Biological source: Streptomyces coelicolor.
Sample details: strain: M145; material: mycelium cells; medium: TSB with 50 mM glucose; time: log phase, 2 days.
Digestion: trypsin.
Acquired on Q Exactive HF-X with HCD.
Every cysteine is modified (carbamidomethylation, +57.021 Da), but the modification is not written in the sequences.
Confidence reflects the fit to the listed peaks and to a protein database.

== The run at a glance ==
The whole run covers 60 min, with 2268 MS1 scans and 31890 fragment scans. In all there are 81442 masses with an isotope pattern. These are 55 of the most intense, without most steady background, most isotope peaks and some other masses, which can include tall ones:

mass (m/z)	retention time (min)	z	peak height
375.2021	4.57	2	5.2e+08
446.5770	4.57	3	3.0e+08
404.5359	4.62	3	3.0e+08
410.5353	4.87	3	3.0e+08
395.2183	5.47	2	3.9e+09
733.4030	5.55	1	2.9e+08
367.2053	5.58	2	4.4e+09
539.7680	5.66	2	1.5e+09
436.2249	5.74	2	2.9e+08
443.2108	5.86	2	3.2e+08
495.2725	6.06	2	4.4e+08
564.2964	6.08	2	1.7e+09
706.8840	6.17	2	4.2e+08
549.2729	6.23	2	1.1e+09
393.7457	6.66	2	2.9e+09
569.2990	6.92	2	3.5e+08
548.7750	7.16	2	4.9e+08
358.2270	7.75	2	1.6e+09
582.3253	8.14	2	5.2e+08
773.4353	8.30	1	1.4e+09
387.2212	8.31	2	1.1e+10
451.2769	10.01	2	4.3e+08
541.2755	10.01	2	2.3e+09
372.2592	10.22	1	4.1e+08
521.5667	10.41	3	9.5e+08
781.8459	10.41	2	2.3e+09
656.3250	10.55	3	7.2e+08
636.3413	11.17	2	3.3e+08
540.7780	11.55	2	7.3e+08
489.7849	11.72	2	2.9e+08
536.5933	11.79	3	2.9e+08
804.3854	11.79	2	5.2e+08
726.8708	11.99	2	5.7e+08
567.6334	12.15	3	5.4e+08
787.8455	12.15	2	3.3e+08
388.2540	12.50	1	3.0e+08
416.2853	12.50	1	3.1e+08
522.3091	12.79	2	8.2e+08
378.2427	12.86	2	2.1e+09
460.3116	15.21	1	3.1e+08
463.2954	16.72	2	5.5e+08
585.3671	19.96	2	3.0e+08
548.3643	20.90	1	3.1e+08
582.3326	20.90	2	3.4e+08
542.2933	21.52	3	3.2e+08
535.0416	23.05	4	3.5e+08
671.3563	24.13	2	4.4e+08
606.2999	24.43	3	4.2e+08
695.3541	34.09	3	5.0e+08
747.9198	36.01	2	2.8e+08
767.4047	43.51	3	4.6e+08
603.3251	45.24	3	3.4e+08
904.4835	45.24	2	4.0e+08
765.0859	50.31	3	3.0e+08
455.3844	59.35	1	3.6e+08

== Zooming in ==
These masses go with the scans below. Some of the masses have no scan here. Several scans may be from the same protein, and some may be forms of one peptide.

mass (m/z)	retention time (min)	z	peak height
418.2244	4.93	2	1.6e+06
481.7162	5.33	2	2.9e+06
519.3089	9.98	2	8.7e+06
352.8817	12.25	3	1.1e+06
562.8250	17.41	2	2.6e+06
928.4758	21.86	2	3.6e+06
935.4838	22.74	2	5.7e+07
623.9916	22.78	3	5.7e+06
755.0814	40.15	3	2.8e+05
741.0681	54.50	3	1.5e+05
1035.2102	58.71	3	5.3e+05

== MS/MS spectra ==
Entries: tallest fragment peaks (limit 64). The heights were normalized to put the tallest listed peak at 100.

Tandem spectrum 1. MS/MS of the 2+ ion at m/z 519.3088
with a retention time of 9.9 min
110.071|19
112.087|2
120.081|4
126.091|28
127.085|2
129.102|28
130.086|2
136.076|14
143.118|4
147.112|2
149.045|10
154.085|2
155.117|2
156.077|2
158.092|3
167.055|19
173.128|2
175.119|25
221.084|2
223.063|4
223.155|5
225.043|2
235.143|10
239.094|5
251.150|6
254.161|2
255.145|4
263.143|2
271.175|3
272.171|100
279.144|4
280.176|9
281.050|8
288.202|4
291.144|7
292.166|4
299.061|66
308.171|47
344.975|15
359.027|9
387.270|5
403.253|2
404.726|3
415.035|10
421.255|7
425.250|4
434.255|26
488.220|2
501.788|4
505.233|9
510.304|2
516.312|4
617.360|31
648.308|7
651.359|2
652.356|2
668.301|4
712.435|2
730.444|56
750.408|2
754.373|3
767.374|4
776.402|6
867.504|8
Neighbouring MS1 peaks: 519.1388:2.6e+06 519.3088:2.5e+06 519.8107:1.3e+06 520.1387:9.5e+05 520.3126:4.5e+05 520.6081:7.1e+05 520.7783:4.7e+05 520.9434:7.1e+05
ID: K(+42.01)HLTEVLR, firm, 99%
From: Oxidoreductase (SCO4594, Q9F2W7)
Explained peaks:
m/z 730.444: y6
m/z 308.171: b2
m/z 617.360: y5
m/z 126.091: immonium K(ac)-NH3
m/z 434.255: y7 2+
m/z 175.119: y1
m/z 110.071: immonium H
m/z 280.176: a2
m/z 867.504: y7
m/z 291.144: b2-NH3
m/z 421.255: b3
m/z 387.270: y3
m/z 516.312: y4
m/z 288.202: y2
m/z 425.250: y7-H2O 2+
m/z 143.118: a1
m/z 158.092: y1-NH3
m/z 271.175: y2-NH3
m/z 112.087: immonium R-NH3
m/z 750.408: b6
m/z 510.304: precursor-H2O 2+
m/z 712.435: y6-H2O

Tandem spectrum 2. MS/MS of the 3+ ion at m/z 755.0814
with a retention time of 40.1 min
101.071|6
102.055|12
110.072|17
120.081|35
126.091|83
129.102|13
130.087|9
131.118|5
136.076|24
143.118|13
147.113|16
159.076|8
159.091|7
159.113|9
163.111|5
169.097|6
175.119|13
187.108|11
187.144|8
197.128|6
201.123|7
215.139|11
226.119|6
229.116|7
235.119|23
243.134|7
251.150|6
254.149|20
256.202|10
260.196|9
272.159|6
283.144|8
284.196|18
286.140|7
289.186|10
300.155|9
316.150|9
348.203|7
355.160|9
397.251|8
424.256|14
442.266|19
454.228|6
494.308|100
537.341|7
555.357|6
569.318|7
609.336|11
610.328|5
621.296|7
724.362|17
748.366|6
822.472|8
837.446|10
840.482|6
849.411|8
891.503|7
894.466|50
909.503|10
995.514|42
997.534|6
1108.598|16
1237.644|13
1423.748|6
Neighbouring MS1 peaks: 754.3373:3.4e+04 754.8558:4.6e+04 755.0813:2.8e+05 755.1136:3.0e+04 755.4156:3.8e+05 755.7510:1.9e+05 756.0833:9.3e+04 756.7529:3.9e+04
ID: GTLK(+42.01)IEGVSVELTGLDDPHIK, firm, 99%
From: Secreted protein (SCO3582, Q9X935)
Explained peaks:
m/z 494.308: y4
m/z 126.091: immonium K(ac)-NH3
m/z 894.466: y8
m/z 995.514: y9
m/z 235.119: internal-PH
m/z 254.149: b3-H2O
m/z 442.266: b4
m/z 284.196: internal-LK(+42.01)
m/z 724.362: y6
m/z 110.072: immonium H
m/z 1108.598: y10
m/z 147.113: y1
m/z 424.256: b4-H2O
m/z 1237.644: y11
m/z 129.102: y1-H2O
m/z 143.118: immonium K(ac)
m/z 102.055: immonium E
m/z 215.139: internal-TL
m/z 609.336: y5
m/z 187.108: internal-VS
m/z 256.202: internal-LK(+42.01)-CO
m/z 909.503: b9-H2O
m/z 837.446: y7
m/z 316.150: internal-SVE
m/z 300.155: internal-IEG
m/z 159.113: internal-VS-CO
m/z 260.196: y2
m/z 130.087: y1-NH3
m/z 822.472: b8-H2O
m/z 159.076: b2
m/z 397.251: y3
m/z 187.144: internal-TL-CO
m/z 201.123: internal-VE-CO
m/z 243.134: internal-IE
m/z 286.140: internal-EGV
m/z 229.116: internal-VE
m/z 537.341: b5-H2O
m/z 348.203: internal-PHI
m/z 169.097: internal-VS-H2O
m/z 272.159: b3
m/z 840.482: b8
m/z 251.150: internal-HI
m/z 1423.748: y13
m/z 197.128: internal-TL-H2O

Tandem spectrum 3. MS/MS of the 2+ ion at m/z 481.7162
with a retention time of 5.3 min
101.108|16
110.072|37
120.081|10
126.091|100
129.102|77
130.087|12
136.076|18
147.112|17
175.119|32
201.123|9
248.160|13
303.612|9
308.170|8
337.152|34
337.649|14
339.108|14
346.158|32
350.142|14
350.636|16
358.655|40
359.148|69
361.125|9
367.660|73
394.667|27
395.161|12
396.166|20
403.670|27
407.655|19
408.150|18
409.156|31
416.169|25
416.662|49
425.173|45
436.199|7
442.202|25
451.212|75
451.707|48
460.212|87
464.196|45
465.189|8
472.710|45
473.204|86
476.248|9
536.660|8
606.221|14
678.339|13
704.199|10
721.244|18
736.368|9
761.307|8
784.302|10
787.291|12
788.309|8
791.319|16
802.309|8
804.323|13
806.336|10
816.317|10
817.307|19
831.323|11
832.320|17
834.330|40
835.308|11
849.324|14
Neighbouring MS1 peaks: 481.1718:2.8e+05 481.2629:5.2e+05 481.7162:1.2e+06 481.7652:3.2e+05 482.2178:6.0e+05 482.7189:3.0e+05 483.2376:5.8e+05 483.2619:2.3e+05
ID: no reliable match

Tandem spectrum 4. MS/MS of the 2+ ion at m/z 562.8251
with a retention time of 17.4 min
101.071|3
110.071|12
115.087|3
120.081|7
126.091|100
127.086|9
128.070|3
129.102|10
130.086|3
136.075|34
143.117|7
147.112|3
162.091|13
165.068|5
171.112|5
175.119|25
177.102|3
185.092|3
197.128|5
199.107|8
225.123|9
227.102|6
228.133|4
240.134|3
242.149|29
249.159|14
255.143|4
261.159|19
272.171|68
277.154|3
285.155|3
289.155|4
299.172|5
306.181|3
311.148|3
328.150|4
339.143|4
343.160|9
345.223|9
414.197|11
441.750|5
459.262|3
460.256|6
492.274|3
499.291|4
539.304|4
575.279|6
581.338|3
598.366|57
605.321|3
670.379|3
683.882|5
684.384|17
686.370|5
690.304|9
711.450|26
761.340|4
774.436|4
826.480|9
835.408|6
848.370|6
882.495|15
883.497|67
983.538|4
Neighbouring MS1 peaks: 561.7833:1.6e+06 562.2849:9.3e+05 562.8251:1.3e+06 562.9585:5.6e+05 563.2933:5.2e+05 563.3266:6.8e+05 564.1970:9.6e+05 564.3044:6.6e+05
ID: AK(+42.01)GDIPAALAR, firm, 99%
From: Sirohydrochlorin chelatase (SCO1858, Q93RW8)
Explained peaks:
m/z 126.091: immonium K(ac)-NH3
m/z 883.497: y9
m/z 598.366: y6
m/z 242.149: b2
m/z 711.450: y7
m/z 175.119: y1
m/z 414.197: b4
m/z 225.123: b2-NH3
m/z 343.160: internal-K(+42.01)GD
m/z 826.480: y8
m/z 143.117: immonium K(ac)
m/z 299.172: b3
m/z 581.338: y6-NH3
m/z 240.134: internal-PAA

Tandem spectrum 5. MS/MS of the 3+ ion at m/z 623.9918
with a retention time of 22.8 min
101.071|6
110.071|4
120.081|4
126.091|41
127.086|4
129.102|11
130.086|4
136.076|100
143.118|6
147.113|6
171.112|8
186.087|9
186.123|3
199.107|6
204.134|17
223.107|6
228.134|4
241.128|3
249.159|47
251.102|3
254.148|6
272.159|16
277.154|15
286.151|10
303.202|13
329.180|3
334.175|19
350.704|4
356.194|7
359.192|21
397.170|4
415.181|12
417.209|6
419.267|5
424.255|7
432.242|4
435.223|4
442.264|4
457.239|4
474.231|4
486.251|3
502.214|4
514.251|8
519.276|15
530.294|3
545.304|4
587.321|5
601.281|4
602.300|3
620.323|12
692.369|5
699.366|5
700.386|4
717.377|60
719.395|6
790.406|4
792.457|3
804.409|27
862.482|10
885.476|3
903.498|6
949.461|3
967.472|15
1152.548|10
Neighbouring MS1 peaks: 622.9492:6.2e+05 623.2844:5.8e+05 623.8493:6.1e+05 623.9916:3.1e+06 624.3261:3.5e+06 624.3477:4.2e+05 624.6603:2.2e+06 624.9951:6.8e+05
ID: IYGLTK(+42.01)GQYSPTSEVGK, firm, 98%
From: Oxidoreductase (SCO4594, Q9F2W7)
Explained peaks:
m/z 136.076: immonium Y
m/z 717.377: y7
m/z 249.159: a2
m/z 126.091: immonium K(ac)-NH3
m/z 804.409: y8
m/z 359.192: y7 2+
m/z 334.175: b3
m/z 204.134: y2
m/z 272.159: internal-TK(+42.01)
m/z 277.154: b2
m/z 967.472: y9
m/z 519.276: y5
m/z 303.202: y3
m/z 415.181: internal-PTSE
m/z 620.323: y6
m/z 129.102: y1-H2O
m/z 1152.548: y11
m/z 186.087: internal-GQ
m/z 171.112: internal-GL
m/z 514.251: internal-PTSEV
m/z 356.194: internal-K(+42.01)GQ
m/z 199.107: internal-PT
m/z 147.113: y1
m/z 143.118: immonium K(ac)
m/z 903.498: b8
m/z 223.107: internal-YS-CO
m/z 254.148: internal-TK(+42.01)-H2O
m/z 101.071: immonium Q
m/z 699.366: y7-H2O
m/z 228.134: internal-K(+42.01)G
m/z 350.704: b6-H2O 2+
m/z 457.239: internal-TK(+42.01)GQ
m/z 432.242: y4
m/z 442.264: internal-GLTK(+42.01)
m/z 130.086: y1-NH3
m/z 435.223: internal-YGLT
m/z 251.102: internal-YS
m/z 885.476: b8-H2O
m/z 530.294: b5-H2O
m/z 186.123: y2-H2O
m/z 949.461: y9-H2O
m/z 329.180: internal-TK(+42.01)G

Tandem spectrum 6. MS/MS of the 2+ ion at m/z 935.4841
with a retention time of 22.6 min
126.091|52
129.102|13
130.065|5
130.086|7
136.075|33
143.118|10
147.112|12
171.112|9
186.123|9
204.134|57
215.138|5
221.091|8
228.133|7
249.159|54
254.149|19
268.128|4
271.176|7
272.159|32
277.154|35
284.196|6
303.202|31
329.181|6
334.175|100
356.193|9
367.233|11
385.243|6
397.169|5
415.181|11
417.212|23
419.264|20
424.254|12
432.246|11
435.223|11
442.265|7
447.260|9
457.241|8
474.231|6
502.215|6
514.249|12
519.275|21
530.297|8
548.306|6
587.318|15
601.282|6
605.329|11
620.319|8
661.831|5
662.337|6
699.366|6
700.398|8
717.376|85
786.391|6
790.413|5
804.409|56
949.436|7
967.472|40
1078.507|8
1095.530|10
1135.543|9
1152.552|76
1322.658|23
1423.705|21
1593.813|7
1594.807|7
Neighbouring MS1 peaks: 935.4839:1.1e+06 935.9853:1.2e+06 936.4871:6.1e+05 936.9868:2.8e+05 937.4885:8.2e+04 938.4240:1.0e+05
The same neutral mass as scan 5, in a different charge state and at about the same time. The peaks in common include scan 5's y3, y4, y5, y6, y7, y8, y9 and y11.
ID: IYGLTK(+42.01)GQYSPTSEVGK, firm, 99%
From: Oxidoreductase (SCO4594, Q9F2W7)
Explained peaks:
m/z 334.175: b3
m/z 717.376: y7
m/z 1152.552: y11
m/z 204.134: y2
m/z 804.409: y8
m/z 249.159: a2
m/z 126.091: immonium K(ac)-NH3
m/z 967.472: y9
m/z 277.154: b2
m/z 136.075: immonium Y
m/z 272.159: internal-TK(+42.01)
m/z 303.202: y3
m/z 1322.658: y12
m/z 519.275: y5
m/z 1423.705: y13
m/z 419.264: a4
m/z 254.149: internal-TK(+42.01)-H2O
m/z 129.102: y1-H2O
m/z 514.249: internal-PTSEV
m/z 147.112: y1
m/z 432.246: y4
m/z 367.233: internal-LTK(+42.01)-H2O
m/z 435.223: internal-YGLT
m/z 415.181: internal-PTSE
m/z 1095.530: y10
m/z 143.118: immonium K(ac)
m/z 356.193: internal-K(+42.01)GQ
m/z 171.112: internal-GL
m/z 447.260: b4
m/z 186.123: y2-H2O
m/z 530.297: b5-H2O
m/z 1078.507: y10-NH3
m/z 700.398: b6-H2O
m/z 221.091: internal-YG
m/z 457.241: internal-TK(+42.01)GQ
m/z 620.319: y6
m/z 442.265: internal-GLTK(+42.01)
m/z 1594.807: y15 isotope
m/z 130.086: y1-NH3
m/z 228.133: internal-K(+42.01)G
m/z 1593.813: y15
m/z 385.243: internal-LTK(+42.01)
m/z 699.366: y7-H2O
m/z 786.391: y8-H2O
m/z 548.306: b5
m/z 662.337: y12 2+ isotope
m/z 329.181: internal-TK(+42.01)G
m/z 215.138: internal-LT
m/z 661.831: y12 2+

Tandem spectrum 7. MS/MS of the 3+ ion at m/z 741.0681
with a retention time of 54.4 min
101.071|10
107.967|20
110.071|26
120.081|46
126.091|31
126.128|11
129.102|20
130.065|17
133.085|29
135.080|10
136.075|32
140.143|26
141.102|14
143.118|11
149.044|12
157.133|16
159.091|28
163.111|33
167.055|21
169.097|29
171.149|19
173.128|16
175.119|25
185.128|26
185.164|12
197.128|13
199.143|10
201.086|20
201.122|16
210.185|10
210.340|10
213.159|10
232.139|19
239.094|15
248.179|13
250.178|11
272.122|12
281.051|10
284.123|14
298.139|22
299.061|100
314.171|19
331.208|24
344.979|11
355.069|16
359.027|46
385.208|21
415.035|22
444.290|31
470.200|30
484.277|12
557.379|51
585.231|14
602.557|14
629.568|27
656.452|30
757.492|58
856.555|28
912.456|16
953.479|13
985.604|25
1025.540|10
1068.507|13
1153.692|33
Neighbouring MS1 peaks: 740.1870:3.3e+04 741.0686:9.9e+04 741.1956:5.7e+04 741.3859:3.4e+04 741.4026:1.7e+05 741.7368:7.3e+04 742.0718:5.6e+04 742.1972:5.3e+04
ID: LAEAVDPAWDPAEVTVLLVGR, firm, 99%
From: Sirohydrochlorin chelatase (SCO1858, Q93RW8)
Explained peaks:
m/z 757.492: y7
m/z 557.379: y5
m/z 1153.692: y11
m/z 444.290: y4
m/z 470.200: internal-DPAW
m/z 656.452: y6
m/z 159.091: immonium W
m/z 856.555: y8
m/z 185.128: b2
m/z 175.119: y1
m/z 985.604: y9
m/z 331.208: y3
m/z 298.139: internal-PAE
m/z 385.208: b4
m/z 314.171: b3
m/z 232.139: y2
m/z 157.133: a2
m/z 284.123: internal-DPA
m/z 953.479: b9
m/z 1068.507: b10
m/z 272.122: internal-AEA
m/z 484.277: b5

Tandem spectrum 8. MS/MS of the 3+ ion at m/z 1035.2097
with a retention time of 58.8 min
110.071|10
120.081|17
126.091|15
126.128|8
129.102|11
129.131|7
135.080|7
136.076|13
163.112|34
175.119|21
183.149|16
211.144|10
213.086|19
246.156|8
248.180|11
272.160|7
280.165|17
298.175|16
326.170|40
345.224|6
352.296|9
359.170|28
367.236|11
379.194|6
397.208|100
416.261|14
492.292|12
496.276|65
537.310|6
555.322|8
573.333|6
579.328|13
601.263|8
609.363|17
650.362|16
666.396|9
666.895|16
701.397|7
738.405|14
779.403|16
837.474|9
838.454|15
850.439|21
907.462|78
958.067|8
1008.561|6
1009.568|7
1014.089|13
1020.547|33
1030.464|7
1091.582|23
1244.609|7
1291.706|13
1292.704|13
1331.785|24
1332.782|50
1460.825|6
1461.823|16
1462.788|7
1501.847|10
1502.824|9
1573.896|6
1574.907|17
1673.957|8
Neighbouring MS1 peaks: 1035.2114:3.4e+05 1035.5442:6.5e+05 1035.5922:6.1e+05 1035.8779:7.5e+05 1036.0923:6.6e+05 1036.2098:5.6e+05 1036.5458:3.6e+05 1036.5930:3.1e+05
ID: ITK(+42.01)STPMGSLDAPFNPISLALGAEASFVAR, firm, 99%
From: Oxidoreductase (SCO4594, Q9F2W7)
Explained peaks:
m/z 397.208: internal-LDAP
m/z 907.462: y9
m/z 1020.547: y10
m/z 359.170: internal-PFN
m/z 1091.582: y11
m/z 850.439: y8
m/z 175.119: y1
m/z 280.165: internal-PIS-H2O
m/z 120.081: immonium F
m/z 650.362: y6
m/z 298.175: internal-PIS
m/z 779.403: y7
m/z 126.091: immonium K(ac)-NH3
m/z 1292.704: y13 isotope
m/z 1291.706: y13
m/z 579.328: y5
m/z 492.292: y4
m/z 367.236: b3-H2O
m/z 1501.847: y15
m/z 601.263: internal-PMGSLD
m/z 246.156: y2
m/z 272.160: internal-SLA
m/z 1244.609: b12
m/z 345.224: y3

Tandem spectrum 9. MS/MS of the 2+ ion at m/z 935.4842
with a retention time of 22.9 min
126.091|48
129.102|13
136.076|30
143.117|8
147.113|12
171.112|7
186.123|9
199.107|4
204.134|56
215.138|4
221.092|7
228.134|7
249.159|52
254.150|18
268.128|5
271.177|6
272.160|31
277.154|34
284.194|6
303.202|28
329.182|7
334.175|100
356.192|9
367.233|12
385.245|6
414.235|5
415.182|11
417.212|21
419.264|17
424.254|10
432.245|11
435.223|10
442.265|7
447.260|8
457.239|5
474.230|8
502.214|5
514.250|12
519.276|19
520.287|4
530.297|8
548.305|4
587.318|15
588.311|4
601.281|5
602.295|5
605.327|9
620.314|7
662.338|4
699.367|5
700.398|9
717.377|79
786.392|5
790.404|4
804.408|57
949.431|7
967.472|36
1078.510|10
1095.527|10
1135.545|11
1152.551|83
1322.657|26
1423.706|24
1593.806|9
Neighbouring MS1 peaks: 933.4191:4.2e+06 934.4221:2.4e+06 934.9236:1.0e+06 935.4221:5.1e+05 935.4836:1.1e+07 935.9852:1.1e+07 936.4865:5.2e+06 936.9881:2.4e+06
Same precursor as scan 6 and at about the same time. Shared peaks include scan 6's y7, y8, y9, y10, y11, y12, y13 and y15.
ID: IYGLTK(+42.01)GQYSPTSEVGK, firm, 99%
From: Oxidoreductase (SCO4594, Q9F2W7)
Explained peaks:
m/z 334.175: b3
m/z 1152.551: y11
m/z 717.377: y7
m/z 804.408: y8
m/z 204.134: y2
m/z 249.159: a2
m/z 126.091: immonium K(ac)-NH3
m/z 967.472: y9
m/z 277.154: b2
m/z 272.160: internal-TK(+42.01)
m/z 136.076: immonium Y
m/z 303.202: y3
m/z 1322.657: y12
m/z 1423.706: y13
m/z 519.276: y5
m/z 254.150: internal-TK(+42.01)-H2O
m/z 419.264: a4
m/z 129.102: y1-H2O
m/z 367.233: internal-LTK(+42.01)-H2O
m/z 514.250: internal-PTSEV
m/z 147.113: y1
m/z 415.182: internal-PTSE
m/z 432.245: y4
m/z 435.223: internal-YGLT
m/z 1095.527: y10
m/z 1078.510: y10-NH3
m/z 186.123: y2-H2O
m/z 356.192: internal-K(+42.01)GQ
m/z 1593.806: y15
m/z 700.398: b6-H2O
m/z 143.117: immonium K(ac)
m/z 530.297: b5-H2O
m/z 447.260: b4
m/z 442.265: internal-GLTK(+42.01)
m/z 228.134: internal-K(+42.01)G
m/z 221.092: internal-YG
m/z 171.112: internal-GL
m/z 329.182: internal-TK(+42.01)G
m/z 385.245: internal-LTK(+42.01)
m/z 414.235: y4-H2O
m/z 699.367: y7-H2O
m/z 786.392: y8-H2O
m/z 457.239: internal-TK(+42.01)GQ
m/z 199.107: internal-PT
m/z 548.305: b5
m/z 215.138: internal-LT

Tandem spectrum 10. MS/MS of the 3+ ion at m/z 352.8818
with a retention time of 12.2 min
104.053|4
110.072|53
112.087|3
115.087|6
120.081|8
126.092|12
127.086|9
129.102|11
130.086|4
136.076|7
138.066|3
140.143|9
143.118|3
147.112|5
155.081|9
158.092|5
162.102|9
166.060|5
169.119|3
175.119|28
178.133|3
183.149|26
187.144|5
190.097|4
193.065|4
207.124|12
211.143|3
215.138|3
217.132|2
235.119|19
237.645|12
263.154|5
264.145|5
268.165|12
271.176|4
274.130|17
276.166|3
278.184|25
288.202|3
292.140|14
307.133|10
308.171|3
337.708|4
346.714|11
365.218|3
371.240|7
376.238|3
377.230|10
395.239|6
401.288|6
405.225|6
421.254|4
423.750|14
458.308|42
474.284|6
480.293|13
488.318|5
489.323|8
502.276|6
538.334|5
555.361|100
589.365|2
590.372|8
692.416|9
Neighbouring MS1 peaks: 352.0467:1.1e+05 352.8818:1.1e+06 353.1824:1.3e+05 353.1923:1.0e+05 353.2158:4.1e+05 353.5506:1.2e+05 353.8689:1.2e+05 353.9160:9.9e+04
ID: PLGPHPGLLR, firm, 99%
From: Sirohydrochlorin chelatase (SCO1858, Q93RW8)
Explained peaks:
m/z 555.361: y5
m/z 110.072: immonium H
m/z 458.308: y4
m/z 175.119: y1
m/z 183.149: a2
m/z 278.184: y5 2+
m/z 235.119: internal-PH
m/z 423.750: y8 2+
m/z 292.140: internal-GPH
m/z 480.293: y9 2+
m/z 268.165: b3
m/z 207.124: internal-PH-CO
m/z 346.714: y6 2+
m/z 155.081: internal-GP
m/z 127.086: internal-GP-CO
m/z 692.416: y6
m/z 474.284: a5
m/z 405.225: internal-LGPH
m/z 395.239: y7 2+
m/z 502.276: b5
m/z 401.288: y3
m/z 538.334: y5-NH3
m/z 158.092: y1-NH3
m/z 271.176: y2-NH3
m/z 288.202: y2
m/z 211.143: b2
m/z 365.218: b4
m/z 112.087: immonium R-NH3

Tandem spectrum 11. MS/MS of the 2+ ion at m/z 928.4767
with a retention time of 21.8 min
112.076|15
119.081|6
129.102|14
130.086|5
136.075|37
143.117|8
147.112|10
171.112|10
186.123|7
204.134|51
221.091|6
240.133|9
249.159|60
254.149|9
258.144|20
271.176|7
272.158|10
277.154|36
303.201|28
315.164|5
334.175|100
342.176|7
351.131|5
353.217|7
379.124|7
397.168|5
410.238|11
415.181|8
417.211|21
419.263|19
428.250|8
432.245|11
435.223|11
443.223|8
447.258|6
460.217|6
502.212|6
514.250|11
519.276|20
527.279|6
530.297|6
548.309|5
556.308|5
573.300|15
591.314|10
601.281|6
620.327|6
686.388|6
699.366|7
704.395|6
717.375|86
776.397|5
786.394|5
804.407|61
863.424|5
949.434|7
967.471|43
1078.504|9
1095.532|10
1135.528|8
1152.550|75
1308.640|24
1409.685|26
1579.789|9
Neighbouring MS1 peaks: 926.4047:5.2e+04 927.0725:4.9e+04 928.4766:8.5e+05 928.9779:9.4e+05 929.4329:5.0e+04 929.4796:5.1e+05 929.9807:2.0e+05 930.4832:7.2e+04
Compared with scan 5, this peptide measures about 14.01 Da lighter. Recurring here: scan 5's y3, y4, y5, y6, y7, y8, y9 and y11.
ID: IYGLTK(+27.99)GQYSPTSEVGK, good, 90%
From: Oxidoreductase (SCO4594, Q9F2W7)
Explained peaks:
m/z 334.175: b3
m/z 717.375: y7
m/z 1152.550: y11
m/z 804.407: y8
m/z 249.159: a2
m/z 204.134: y2
m/z 967.471: y9
m/z 136.075: immonium Y
m/z 277.154: b2
m/z 303.201: y3
m/z 1409.685: y13
m/z 1308.640: y12
m/z 519.276: y5
m/z 258.144: internal-TK(+27.99)
m/z 419.263: a4
m/z 129.102: y1-H2O
m/z 432.245: y4
m/z 514.250: internal-PTSEV
m/z 435.223: internal-YGLT
m/z 1095.532: y10
m/z 272.158: internal-GLT
m/z 171.112: internal-GL
m/z 147.112: y1
m/z 1579.789: y15
m/z 240.133: internal-TK(+27.99)-H2O
m/z 1078.504: y10-NH3
m/z 254.149: internal-GLT-H2O
m/z 415.181: internal-PTSE
m/z 443.223: internal-TK(+27.99)GQ
m/z 143.117: internal-GL-CO
m/z 428.250: internal-GLTK(+27.99)
m/z 1135.528: y11-NH3
m/z 699.366: y7-H2O
m/z 186.123: y2-H2O
m/z 342.176: internal-K(+27.99)GQ
m/z 221.091: internal-YG
m/z 620.327: y6
m/z 447.258: b4
m/z 686.388: b6-H2O
m/z 704.395: b6
m/z 530.297: b5-H2O
m/z 786.394: y8-H2O
m/z 130.086: y1-NH3
m/z 315.164: internal-TK(+27.99)G
m/z 548.309: b5
m/z 863.424: y16-NH3 2+

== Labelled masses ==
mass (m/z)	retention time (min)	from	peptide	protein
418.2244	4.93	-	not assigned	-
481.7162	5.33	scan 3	not assigned	-
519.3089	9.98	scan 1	K(+42.01)HLTEVLR	Oxidoreductase (Q9F2W7)
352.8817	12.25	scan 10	PLGPHPGLLR	Sirohydrochlorin chelatase (Q93RW8)
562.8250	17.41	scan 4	AK(+42.01)GDIPAALAR	Sirohydrochlorin chelatase (Q93RW8)
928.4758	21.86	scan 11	IYGLTK(+27.99)GQYSPTSEVGK	Oxidoreductase (Q9F2W7)
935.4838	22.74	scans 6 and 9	IYGLTK(+42.01)GQYSPTSEVGK	Oxidoreductase (Q9F2W7)
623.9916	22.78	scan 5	IYGLTK(+42.01)GQYSPTSEVGK	Oxidoreductase (Q9F2W7)
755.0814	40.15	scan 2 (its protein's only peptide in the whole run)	GTLK(+42.01)IEGVSVELTGLDDPHIK	Secreted protein (Q9X935) (rests on one peptide)
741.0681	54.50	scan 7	LAEAVDPAWDPAEVTVLLVGR	Sirohydrochlorin chelatase (Q93RW8)
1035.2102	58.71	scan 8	ITK(+42.01)STPMGSLDAPFNPISLALGAEASFVAR	Oxidoreductase (Q9F2W7)

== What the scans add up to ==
- Scans 1, 5, 6, 8, 9 and 11: 3 peptides of Oxidoreductase (SCO4594, Q9F2W7). These scans cover residues 138-184 and 191-198 of its 352 residues.
- Scans 4, 7 and 10: 3 peptides of Sirohydrochlorin chelatase (SCO1858, Q93RW8). These scans cover residues 79-89, 104-113 and 119-139 of its 305 residues.